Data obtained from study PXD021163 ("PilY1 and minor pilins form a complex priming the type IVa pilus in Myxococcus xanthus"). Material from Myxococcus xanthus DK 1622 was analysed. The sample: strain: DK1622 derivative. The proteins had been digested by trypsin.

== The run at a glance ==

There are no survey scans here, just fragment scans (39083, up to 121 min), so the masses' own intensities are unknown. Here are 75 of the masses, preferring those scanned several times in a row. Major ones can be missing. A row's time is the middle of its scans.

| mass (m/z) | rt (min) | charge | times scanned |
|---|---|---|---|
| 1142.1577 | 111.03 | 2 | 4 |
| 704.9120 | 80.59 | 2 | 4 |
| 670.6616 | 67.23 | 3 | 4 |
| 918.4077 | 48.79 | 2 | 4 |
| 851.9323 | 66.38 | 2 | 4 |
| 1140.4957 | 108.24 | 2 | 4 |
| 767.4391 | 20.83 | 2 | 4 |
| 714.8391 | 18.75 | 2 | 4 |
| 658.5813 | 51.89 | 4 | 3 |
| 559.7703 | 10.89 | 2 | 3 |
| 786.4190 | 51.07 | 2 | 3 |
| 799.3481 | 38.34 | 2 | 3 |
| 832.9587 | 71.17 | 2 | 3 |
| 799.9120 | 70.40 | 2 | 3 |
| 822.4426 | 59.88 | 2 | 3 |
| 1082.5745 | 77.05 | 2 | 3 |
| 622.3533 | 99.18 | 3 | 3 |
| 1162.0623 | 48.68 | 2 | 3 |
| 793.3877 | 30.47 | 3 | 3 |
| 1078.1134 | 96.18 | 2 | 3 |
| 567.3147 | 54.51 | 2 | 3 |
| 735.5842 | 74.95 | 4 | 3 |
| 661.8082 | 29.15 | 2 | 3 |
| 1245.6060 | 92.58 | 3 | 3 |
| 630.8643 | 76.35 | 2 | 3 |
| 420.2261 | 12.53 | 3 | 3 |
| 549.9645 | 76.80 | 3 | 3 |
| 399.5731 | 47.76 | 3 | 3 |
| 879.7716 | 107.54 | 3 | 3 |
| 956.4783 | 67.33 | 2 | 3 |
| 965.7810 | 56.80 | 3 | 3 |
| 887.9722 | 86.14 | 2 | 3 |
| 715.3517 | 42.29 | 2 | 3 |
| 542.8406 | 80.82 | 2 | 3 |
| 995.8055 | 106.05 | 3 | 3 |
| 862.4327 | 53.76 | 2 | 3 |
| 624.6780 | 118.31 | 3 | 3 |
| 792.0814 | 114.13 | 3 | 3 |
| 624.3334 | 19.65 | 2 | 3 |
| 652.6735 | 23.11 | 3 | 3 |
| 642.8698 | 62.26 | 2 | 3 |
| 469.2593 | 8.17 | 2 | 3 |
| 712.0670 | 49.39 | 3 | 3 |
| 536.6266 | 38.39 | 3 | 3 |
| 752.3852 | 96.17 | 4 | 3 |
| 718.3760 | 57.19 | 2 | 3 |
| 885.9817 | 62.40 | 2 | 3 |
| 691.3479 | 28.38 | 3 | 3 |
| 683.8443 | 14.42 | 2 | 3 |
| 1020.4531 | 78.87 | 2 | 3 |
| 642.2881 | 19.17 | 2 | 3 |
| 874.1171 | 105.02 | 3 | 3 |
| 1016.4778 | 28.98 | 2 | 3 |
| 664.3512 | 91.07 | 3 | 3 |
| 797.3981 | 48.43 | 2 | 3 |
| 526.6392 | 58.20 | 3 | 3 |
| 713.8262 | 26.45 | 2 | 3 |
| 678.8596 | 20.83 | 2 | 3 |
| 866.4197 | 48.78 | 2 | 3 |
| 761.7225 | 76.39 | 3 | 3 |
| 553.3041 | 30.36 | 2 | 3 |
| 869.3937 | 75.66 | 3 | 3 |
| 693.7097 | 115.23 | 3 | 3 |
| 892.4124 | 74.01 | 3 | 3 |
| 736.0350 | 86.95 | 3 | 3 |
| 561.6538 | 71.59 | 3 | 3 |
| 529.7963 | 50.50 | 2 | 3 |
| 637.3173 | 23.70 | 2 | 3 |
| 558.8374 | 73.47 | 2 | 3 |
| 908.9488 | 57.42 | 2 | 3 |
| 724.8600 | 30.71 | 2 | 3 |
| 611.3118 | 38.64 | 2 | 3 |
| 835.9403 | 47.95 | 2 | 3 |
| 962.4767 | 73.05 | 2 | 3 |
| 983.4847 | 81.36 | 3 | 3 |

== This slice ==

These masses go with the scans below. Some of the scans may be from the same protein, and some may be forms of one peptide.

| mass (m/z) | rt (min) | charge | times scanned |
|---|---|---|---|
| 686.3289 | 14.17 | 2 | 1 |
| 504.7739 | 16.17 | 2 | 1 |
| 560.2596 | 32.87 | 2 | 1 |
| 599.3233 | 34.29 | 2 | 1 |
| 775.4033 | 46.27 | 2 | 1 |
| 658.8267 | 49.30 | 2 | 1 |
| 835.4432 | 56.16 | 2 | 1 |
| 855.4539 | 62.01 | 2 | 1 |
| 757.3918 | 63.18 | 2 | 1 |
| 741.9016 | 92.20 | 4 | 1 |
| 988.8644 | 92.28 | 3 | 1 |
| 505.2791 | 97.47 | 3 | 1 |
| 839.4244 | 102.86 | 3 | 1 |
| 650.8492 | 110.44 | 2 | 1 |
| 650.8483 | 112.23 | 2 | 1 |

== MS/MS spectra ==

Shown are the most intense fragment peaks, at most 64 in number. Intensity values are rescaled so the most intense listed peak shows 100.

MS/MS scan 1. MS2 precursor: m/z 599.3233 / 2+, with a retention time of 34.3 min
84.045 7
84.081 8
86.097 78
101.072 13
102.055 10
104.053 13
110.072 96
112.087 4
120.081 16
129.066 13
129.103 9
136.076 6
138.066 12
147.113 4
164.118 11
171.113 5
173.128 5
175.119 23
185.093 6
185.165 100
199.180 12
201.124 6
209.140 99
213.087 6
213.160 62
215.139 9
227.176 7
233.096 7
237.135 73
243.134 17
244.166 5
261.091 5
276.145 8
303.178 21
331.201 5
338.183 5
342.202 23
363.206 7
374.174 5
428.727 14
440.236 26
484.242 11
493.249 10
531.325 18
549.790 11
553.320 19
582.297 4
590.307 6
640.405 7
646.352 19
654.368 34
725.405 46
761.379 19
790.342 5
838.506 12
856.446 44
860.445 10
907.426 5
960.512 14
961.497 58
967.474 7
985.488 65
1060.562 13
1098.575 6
Matched peaks:
84.045	immonium E-H2O
86.097	immonium L/I
101.072	internal-GA-CO
102.055	immonium E
104.053	immonium M
110.072	immonium H
112.087	immonium R-NH3
129.066	internal-GA
175.119	y1+
185.165	a2+
213.160	b2+
215.139	internal-TL
233.096	internal-EM-CO
243.134	internal-LE
261.091	internal-EM
303.178	y3+
342.202	b3+
363.206	y7++
374.174	internal-LEM
428.727	y8++
440.236	y4+
484.242	y9-H2O++
493.249	y9++
549.790	y10++
553.320	y5+
654.368	y6+
725.405	y7+
856.446	y8+
967.474	y9-H2O+
985.488	y9+
1098.575	y10+
Proposed peptide: VLEMATLHGAR [0.99]
Protein: Amidohydrolase domain protein (MXAN_5705, Q1D0I0)

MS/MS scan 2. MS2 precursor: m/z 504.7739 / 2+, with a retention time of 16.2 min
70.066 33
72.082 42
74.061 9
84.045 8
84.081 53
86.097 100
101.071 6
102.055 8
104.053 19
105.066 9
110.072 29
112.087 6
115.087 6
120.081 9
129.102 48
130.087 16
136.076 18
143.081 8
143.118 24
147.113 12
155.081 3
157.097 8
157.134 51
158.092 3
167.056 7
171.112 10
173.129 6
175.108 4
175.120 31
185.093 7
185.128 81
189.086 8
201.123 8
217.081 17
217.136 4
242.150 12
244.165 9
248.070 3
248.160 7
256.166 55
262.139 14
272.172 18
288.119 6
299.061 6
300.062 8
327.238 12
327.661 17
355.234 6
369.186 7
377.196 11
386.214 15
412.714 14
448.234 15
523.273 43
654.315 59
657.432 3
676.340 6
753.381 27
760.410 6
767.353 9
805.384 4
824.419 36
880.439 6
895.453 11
Matched peaks:
70.066	immonium P
72.082	immonium V
86.097	immonium L/I
104.053	immonium M
110.072	immonium H
112.087	immonium R-NH3
115.087	internal-AA-CO
143.081	internal-AA
143.118	internal-AV-CO
157.134	a2+
158.092	y1-NH3+
171.112	internal-AV
175.120	y1+
185.128	b2+
242.150	internal-AAV
256.166	b3+
262.139	y4++
272.172	y2+
327.238	a4+
327.661	y5++
355.234	b4+
377.196	y6++
386.214	y3+
412.714	y7++
448.234	y8++
523.273	y4+
654.315	y5+
753.381	y6+
824.419	y7+
895.453	y8+
Proposed peptide: LAAVMHNPR [0.99]
Protein: Amidohydrolase domain protein (MXAN_5705, Q1D0I0)

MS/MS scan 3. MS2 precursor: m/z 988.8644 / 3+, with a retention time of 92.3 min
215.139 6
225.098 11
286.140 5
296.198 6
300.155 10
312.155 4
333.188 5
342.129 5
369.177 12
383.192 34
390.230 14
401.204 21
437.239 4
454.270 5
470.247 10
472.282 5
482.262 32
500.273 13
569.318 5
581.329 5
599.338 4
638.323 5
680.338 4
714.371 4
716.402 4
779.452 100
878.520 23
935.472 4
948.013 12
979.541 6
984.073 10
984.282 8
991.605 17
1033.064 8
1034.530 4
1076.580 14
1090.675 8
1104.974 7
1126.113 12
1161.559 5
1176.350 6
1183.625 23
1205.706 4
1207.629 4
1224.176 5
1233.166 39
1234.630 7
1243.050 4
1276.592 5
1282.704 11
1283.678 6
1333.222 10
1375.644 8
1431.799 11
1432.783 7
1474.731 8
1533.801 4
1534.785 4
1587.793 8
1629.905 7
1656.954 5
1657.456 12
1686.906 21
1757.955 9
Matched peaks:
215.139	internal-IT
225.098	internal-HS
300.155	b3+
333.188	y3+
342.129	internal-PED
383.192	b4-H2O+
390.230	y7++
401.204	b4+
470.247	y4+
482.262	b5-H2O+
500.273	b5+
569.318	y5+
581.329	b6-H2O+
599.338	b6+
714.371	b7+
716.402	y13++
779.452	y7+
878.520	y8+
948.013	y18++
991.605	y9+
1033.064	y20++
1076.580	y21++
1090.675	y10+
1126.113	y22++
1183.625	y23++
1205.706	y11+
1207.629	b12+
1233.166	y24++
1282.704	y25++
1333.222	y26++
1431.799	y13+
1533.801	b16+
1629.905	y15+
1686.906	y16+
1757.955	y17+
Proposed peptide: ADITVVDVSGLHAGPTPEDVLVPLVHSAR [0.99]
Protein: Amidohydrolase domain protein (MXAN_5705, Q1D0I0)

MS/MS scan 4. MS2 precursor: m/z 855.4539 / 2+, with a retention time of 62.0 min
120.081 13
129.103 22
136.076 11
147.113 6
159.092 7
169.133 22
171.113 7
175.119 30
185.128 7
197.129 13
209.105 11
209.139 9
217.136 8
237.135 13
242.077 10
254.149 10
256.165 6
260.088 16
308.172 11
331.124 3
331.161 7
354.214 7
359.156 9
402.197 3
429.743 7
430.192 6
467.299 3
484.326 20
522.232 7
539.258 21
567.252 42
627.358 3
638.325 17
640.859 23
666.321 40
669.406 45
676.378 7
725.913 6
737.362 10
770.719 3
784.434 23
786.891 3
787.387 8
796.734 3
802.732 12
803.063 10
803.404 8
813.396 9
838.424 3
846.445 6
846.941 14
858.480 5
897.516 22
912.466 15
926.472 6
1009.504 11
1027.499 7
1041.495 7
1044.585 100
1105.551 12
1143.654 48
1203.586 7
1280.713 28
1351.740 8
Matched peaks:
120.081	immonium F
169.133	internal-PV-CO
171.113	internal-VA
175.119	y1+
197.129	internal-PV
209.105	internal-AH
209.139	internal-HV-CO
237.135	internal-HV
242.077	b3-H2O+
260.088	b3+
308.172	internal-VAH
331.161	a4+
359.156	b4+
402.197	a5+
430.192	b5+
467.299	y4-NH3+
484.326	y4+
539.258	a6+
567.252	b6+
638.325	a7+
640.859	y11++
666.321	b7+
669.406	y6+
676.378	y12++
725.913	y13++
784.434	y7+
813.396	b8+
846.445	parent-H2O++
846.941	parent-NH3++
897.516	y8+
926.472	b9+
1041.495	b10+
1044.585	y9+
1143.654	y10+
1280.713	y11+
1351.740	y12+
Proposed peptide: GSDVAHVFIDGQPVLR [0.99]
Protein: Amidohydrolase domain protein (MXAN_5705, Q1D0I0)

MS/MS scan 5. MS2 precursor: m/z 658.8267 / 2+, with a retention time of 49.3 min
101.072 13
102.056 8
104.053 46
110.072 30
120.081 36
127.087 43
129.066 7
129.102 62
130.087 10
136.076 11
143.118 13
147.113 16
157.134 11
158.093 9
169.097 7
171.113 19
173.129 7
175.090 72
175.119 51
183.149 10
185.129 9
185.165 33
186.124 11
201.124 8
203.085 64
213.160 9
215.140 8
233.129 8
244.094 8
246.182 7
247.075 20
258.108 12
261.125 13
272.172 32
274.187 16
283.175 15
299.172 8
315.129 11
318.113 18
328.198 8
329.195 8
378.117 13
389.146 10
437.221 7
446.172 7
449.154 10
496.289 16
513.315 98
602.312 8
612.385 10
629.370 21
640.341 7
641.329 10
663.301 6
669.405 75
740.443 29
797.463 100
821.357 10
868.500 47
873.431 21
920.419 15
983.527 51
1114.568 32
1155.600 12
Matched peaks:
101.072	internal-AG-CO
104.053	immonium M
129.066	internal-AG
143.118	internal-GL-CO
158.093	y1-NH3+
169.097	internal-PA
171.113	internal-GL
175.090	a2+
175.119	y1+
203.085	b2+
244.094	internal-DAG
247.075	internal-MD
315.129	internal-DAGA
318.113	internal-MDA
328.198	y3-NH3+
378.117	internal-MMD
449.154	b4+
496.289	y5-NH3+
513.315	y5+
612.385	y6+
669.405	y7+
740.443	y8+
797.463	y9+
868.500	y10+
983.527	y11+
1114.568	y12+
Proposed peptide: AMMDAGAGVPAGLR [0.99]
Protein: Amidohydrolase domain protein (MXAN_5705, Q1D0I0)

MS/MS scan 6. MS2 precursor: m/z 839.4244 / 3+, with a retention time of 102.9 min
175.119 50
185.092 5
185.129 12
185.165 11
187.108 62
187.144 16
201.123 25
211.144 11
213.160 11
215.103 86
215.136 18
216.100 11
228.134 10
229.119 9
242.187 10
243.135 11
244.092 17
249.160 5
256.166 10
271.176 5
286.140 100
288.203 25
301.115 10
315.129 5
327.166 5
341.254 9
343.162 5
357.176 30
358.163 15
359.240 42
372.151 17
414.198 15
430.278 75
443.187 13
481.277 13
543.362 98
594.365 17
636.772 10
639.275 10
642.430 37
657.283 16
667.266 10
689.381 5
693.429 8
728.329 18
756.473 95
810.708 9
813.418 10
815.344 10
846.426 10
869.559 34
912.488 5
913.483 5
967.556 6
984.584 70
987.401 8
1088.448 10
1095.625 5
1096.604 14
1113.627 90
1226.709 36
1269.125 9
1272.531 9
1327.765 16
Matched peaks: no ion series assigned
Proposed peptide: not identified

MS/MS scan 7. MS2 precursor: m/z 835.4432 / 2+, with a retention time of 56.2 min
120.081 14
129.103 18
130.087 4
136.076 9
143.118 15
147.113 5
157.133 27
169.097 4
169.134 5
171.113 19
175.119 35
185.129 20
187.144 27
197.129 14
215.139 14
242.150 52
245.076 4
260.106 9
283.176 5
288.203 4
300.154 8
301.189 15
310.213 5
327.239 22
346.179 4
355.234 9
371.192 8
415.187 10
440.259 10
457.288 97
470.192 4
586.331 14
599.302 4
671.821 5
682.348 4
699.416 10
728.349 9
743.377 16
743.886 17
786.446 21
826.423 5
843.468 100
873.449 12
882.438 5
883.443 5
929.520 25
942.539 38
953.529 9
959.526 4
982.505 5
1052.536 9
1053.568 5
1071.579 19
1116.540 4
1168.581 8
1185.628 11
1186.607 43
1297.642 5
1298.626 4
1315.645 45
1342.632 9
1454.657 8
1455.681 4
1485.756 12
Matched peaks:
143.118	internal-LG-CO
157.133	a2+
171.113	internal-LG
175.119	y1+
185.129	b2+
242.150	b3+
245.076	internal-ED
283.176	internal-PGK
300.154	internal-GLE
327.239	a4+
355.234	b4+
440.259	y4-NH3+
457.288	y4+
586.331	y5+
599.302	b6+
699.416	y6+
728.349	b7+
743.377	y14++
786.446	y7+
843.468	y8+
942.539	y9+
1053.568	y10-H2O+
1071.579	y10+
1186.607	y11+
1297.642	y12-H2O+
1298.626	y12-NH3+
1315.645	y12+
1485.756	y14+
Proposed peptide: ALGLEDEVGSLEPGKR [0.99]
Protein: Amidohydrolase domain protein (MXAN_5705, Q1D0I0)

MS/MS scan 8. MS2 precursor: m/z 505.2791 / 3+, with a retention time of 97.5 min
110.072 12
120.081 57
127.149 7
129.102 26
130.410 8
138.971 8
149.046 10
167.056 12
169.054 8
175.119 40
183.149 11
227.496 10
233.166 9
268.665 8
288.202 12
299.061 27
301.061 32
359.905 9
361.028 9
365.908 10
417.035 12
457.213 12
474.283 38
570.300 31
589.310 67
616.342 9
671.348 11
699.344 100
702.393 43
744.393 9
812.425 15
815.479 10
Matched peaks:
175.119	y1+
288.202	y2+
457.213	b5+
474.283	y3+
570.300	b6+
589.310	y4+
671.348	a7+
699.344	b7+
702.393	y5+
812.425	b8+
815.479	y6+
Proposed peptide: GRADGLELLDWLR [0.90]
Protein: Amidohydrolase domain protein (MXAN_5705, Q1D0I0)

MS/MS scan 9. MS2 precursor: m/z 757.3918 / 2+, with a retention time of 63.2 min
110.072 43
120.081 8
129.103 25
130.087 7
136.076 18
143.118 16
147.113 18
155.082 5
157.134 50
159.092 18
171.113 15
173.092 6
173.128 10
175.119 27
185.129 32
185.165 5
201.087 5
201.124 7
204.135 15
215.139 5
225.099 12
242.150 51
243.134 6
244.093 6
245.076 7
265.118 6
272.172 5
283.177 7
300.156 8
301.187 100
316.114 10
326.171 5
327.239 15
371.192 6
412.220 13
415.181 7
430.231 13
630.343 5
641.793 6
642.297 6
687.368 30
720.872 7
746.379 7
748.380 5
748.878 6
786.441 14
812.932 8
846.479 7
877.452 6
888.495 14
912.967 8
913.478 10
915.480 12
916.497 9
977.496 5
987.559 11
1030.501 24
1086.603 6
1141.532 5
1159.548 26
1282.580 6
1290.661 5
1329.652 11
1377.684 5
Against scan 7, this peptide measures about 156.10 Da lighter. Recurring here: scan 7's b2+ and b3+. Moved by the same mass: that scan's y4+ to 301.187 (y3+ here), y5+ to 430.231 (y4+ here), y7+ to 630.343 (y6+ here), y8+ to 687.368 (y7+ here), y9+ to 786.441 (y8+ here).
Matched peaks:
129.103	y1-H2O+
130.087	y1-NH3+
143.118	internal-LG-CO
147.113	y1+
155.082	internal-PG
157.134	a2+
171.113	internal-LG
173.128	internal-SL-CO
185.129	b2+
201.124	internal-SL
204.135	y2+
215.139	internal-LE-CO
242.150	b3+
243.134	internal-LE
245.076	internal-ED
283.177	y3-H2O+
300.156	internal-GLE
301.187	y3+
412.220	y4-H2O+
415.181	internal-GLED
430.231	y4+
630.343	y6+
687.368	y7+
748.380	parent-H2O++
748.878	parent-NH3++
786.441	y8+
915.480	y9+
1030.501	y10+
1141.532	y11-H2O+
1159.548	y11+
1329.652	y13+
Proposed peptide: ALGLEDEVGSLEPGK [0.99]
Protein: Amidohydrolase domain protein (MXAN_5705, Q1D0I0)

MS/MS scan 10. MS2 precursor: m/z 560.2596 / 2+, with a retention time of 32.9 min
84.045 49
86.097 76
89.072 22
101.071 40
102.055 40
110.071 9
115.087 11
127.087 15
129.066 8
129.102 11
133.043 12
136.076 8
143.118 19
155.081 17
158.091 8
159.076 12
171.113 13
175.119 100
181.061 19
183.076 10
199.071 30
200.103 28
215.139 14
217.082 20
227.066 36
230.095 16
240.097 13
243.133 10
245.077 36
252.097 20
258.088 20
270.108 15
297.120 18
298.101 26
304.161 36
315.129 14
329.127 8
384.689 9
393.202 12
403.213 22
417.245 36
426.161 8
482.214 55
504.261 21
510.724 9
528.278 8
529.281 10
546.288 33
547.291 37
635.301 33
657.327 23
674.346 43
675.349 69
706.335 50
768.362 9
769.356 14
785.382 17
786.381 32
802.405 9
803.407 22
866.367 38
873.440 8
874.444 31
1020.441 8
Matched peaks:
129.102	a2+
133.043	immonium C(cam)
158.091	y1-NH3+
175.119	y1+
329.127	internal-PC[+57.0215]A
403.213	y3+
482.214	y8++
504.261	y4+
510.724	y9++
635.301	y5+
706.335	y6+
866.367	y7+
1020.441	y9+
Proposed peptide: VGPC[+57.0215]AMTPMR [0.99]
Protein: Amidohydrolase domain protein (MXAN_5705, Q1D0I0)

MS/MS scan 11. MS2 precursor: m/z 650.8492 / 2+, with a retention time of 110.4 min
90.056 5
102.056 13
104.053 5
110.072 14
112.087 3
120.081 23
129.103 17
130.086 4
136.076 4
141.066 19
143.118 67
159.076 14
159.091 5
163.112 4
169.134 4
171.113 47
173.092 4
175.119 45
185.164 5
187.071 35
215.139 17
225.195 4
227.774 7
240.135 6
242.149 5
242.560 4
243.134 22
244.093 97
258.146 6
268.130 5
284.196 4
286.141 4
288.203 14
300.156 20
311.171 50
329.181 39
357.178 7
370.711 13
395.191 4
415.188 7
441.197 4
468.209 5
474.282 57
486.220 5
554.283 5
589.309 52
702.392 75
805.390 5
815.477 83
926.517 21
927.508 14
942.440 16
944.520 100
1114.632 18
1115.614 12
Relative to scan 8, the neutral mass is about 213.13 Da lighter. Shared peaks include that scan's y1+, y2+, y3+, y4+, y5+ and y6+. Moved by the same mass: scan 8's b6+ to 357.178 (b4+ here), b7+ to 486.220 (b5+ here).
Matched peaks:
102.056	immonium E
112.087	immonium R-NH3
143.118	internal-GL-CO
159.076	a2+
159.091	immonium W
171.113	internal-GL
175.119	y1+
187.071	b2+
215.139	internal-LE-CO
243.134	internal-LE
244.093	b3+
286.141	internal-DGL
288.203	y2+
300.156	internal-GLE
329.181	a4+
357.178	b4+
468.209	b5-H2O+
474.282	y3+
486.220	b5+
589.309	y4+
702.392	y5+
815.477	y6+
926.517	y7-H2O+
944.520	y7+
1114.632	y9+
Proposed peptide: ADGLELLDWLR [0.99]
Protein: Amidohydrolase domain protein (MXAN_5705, Q1D0I0)

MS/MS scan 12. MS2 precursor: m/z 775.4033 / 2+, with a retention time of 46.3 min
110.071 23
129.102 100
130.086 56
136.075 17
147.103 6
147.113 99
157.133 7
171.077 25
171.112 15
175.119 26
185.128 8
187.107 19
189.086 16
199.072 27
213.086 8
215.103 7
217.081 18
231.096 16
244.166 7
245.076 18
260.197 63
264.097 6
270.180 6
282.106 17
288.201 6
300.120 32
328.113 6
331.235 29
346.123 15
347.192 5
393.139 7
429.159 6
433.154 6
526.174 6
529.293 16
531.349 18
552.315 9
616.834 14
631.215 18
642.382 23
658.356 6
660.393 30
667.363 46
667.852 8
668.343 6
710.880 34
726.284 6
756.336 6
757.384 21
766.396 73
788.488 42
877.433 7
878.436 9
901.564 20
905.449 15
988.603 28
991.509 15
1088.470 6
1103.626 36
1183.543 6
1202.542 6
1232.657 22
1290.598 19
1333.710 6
Matched peaks:
129.102	y1-H2O+
130.086	y1-NH3+
147.113	y1+
157.133	internal-LA-CO
185.128	internal-LA
189.086	a2+
199.072	b2-H2O+
213.086	internal-TE-H2O
217.081	b2+
231.096	internal-TE
245.076	internal-ED
260.197	y2+
300.120	b3-H2O+
328.113	internal-TED-H2O
331.235	y3+
346.123	internal-TED
429.159	b4-H2O+
433.154	internal-STED
531.349	y5+
552.315	y10++
616.834	y11++
631.215	b6-H2O+
642.382	y6-H2O+
658.356	y12-H2O++
660.393	y6+
667.363	y12++
710.880	y13++
766.396	parent-H2O++
788.488	y7+
901.564	y8+
988.603	y9+
1088.470	b10-H2O+
1103.626	y10+
1202.542	b11-NH3+
1232.657	y11+
1290.598	b12+
1333.710	y12+
Proposed peptide: ESTEDSLKESLALK [0.99]
Protein: Amidohydrolase domain protein (MXAN_5705, Q1D0I0)

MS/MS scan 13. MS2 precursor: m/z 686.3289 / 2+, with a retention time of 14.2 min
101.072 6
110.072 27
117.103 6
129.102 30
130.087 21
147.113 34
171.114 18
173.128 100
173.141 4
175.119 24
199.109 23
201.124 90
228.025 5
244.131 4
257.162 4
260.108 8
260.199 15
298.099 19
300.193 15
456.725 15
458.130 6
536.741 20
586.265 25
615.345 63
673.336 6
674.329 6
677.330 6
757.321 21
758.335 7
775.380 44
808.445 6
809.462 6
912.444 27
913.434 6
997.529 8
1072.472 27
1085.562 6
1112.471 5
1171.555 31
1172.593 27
Matched peaks:
110.072	immonium H
129.102	y1-H2O+
130.087	y1-NH3+
147.113	y1+
173.128	a2+
201.124	b2+
260.108	internal-VC[+57.0215]
260.199	y2+
298.099	internal-C[+57.0215]H
300.193	b3+
456.725	y8++
458.130	internal-C[+57.0215]HC[+57.0215]
536.741	y9++
586.265	y10++
615.345	y6+
677.330	parent-H2O++
757.321	b6+
775.380	y7+
912.444	y8+
1072.472	y9+
1112.471	b10+
1171.555	y10+
Proposed peptide: TVVC[+57.0215]HC[+57.0215]PGSNLK [0.99]
Protein: Amidohydrolase domain protein (MXAN_5705, Q1D0I0)

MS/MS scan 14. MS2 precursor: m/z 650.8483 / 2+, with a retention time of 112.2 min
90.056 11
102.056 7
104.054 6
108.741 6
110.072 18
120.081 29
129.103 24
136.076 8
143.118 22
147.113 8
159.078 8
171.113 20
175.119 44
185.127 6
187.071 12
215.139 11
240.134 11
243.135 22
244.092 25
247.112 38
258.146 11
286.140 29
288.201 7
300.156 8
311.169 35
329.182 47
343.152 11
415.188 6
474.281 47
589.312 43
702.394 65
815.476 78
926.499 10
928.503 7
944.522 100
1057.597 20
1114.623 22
The same precursor as scan 11, but 2 min later. Shared peaks include that scan's y1+, y2+, y3+, y4+, y5+, y6+, y7+ and y9+.
Matched peaks:
102.056	immonium E
143.118	internal-GL-CO
159.078	a2+
171.113	internal-GL
175.119	y1+
187.071	b2+
215.139	internal-LE-CO
243.135	internal-LE
244.092	b3+
286.140	internal-DGL
288.201	y2+
300.156	internal-GLE
474.281	y3+
589.312	y4+
702.394	y5+
815.476	y6+
926.499	y7-H2O+
944.522	y7+
1057.597	y8+
1114.623	y9+
Proposed peptide: ADGLELLDWLR [0.99]
Protein: Amidohydrolase domain protein (MXAN_5705, Q1D0I0)

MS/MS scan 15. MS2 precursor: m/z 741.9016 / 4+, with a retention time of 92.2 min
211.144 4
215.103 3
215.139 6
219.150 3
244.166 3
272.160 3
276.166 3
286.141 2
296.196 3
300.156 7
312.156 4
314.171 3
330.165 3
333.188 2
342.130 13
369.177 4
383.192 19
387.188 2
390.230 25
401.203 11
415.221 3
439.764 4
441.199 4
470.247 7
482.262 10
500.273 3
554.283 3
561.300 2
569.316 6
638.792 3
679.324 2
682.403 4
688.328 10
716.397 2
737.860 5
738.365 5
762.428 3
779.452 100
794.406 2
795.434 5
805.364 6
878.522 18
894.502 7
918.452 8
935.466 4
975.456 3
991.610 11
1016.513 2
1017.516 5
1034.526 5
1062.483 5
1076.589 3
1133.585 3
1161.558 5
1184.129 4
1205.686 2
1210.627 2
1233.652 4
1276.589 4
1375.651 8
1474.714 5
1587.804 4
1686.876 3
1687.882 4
Same neutral mass as scan 3, in a different charge state and at about the same time. Recurring here: scan 3's y5+, y7+, y7++, y8+, y9+, y11+, y13++ and y21++.
Matched peaks:
211.144	internal-PL
215.103	internal-VD
215.139	internal-IT
272.160	a3+
300.156	b3+
312.156	internal-DIT-H2O
314.171	internal-VVD
330.165	internal-DIT
333.188	y3+
342.130	internal-PED
383.192	b4-H2O+
390.230	y7++
401.203	b4+
415.221	internal-TVVD
439.764	y8++
441.199	internal-PEDV
470.247	y4+
482.262	b5-H2O+
500.273	b5+
554.283	internal-PEDVL
569.316	y5+
682.403	y6+
716.397	y13++
762.428	y7-NH3+
779.452	y7+
795.434	b8-H2O+
878.522	y8+
991.610	y9+
1076.589	y21++
1205.686	y11+
Proposed peptide: ADITVVDVSGLHAGPTPEDVLVPLVHSAR [0.90]
Protein: Amidohydrolase domain protein (MXAN_5705, Q1D0I0)

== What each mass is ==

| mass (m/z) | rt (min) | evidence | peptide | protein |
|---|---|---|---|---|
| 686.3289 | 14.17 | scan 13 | TVVC[+57.0215]HC[+57.0215]PGSNLK | Amidohydrolase domain protein (Q1D0I0) |
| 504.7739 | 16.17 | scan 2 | LAAVMHNPR | Amidohydrolase domain protein (Q1D0I0) |
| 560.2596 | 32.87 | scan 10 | VGPC[+57.0215]AMTPMR | Amidohydrolase domain protein (Q1D0I0) |
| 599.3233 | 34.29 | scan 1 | VLEMATLHGAR | Amidohydrolase domain protein (Q1D0I0) |
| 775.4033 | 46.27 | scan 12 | ESTEDSLKESLALK | Amidohydrolase domain protein (Q1D0I0) |
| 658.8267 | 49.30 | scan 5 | AMMDAGAGVPAGLR | Amidohydrolase domain protein (Q1D0I0) |
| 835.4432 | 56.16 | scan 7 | ALGLEDEVGSLEPGKR | Amidohydrolase domain protein (Q1D0I0) |
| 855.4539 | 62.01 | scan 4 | GSDVAHVFIDGQPVLR | Amidohydrolase domain protein (Q1D0I0) |
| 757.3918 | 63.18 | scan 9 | ALGLEDEVGSLEPGK | Amidohydrolase domain protein (Q1D0I0) |
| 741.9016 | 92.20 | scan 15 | ADITVVDVSGLHAGPTPEDVLVPLVHSAR | Amidohydrolase domain protein (Q1D0I0) |
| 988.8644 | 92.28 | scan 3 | ADITVVDVSGLHAGPTPEDVLVPLVHSAR | Amidohydrolase domain protein (Q1D0I0) |
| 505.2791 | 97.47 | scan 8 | GRADGLELLDWLR | Amidohydrolase domain protein (Q1D0I0) |
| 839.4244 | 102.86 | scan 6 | no label | - |
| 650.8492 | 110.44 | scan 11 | ADGLELLDWLR | Amidohydrolase domain protein (Q1D0I0) |
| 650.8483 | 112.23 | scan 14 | ADGLELLDWLR | Amidohydrolase domain protein (Q1D0I0) |

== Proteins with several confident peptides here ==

- Scans 1, 2, 3, 4, 5, 7, 8, 9, 10, 11, 12, 13, 14 and 15: 12 peptides of Amidohydrolase domain protein (MXAN_5705, Q1D0I0). These scans cover residues 73-85, 147-174, 274-285 and 324-414 of its 448 residues.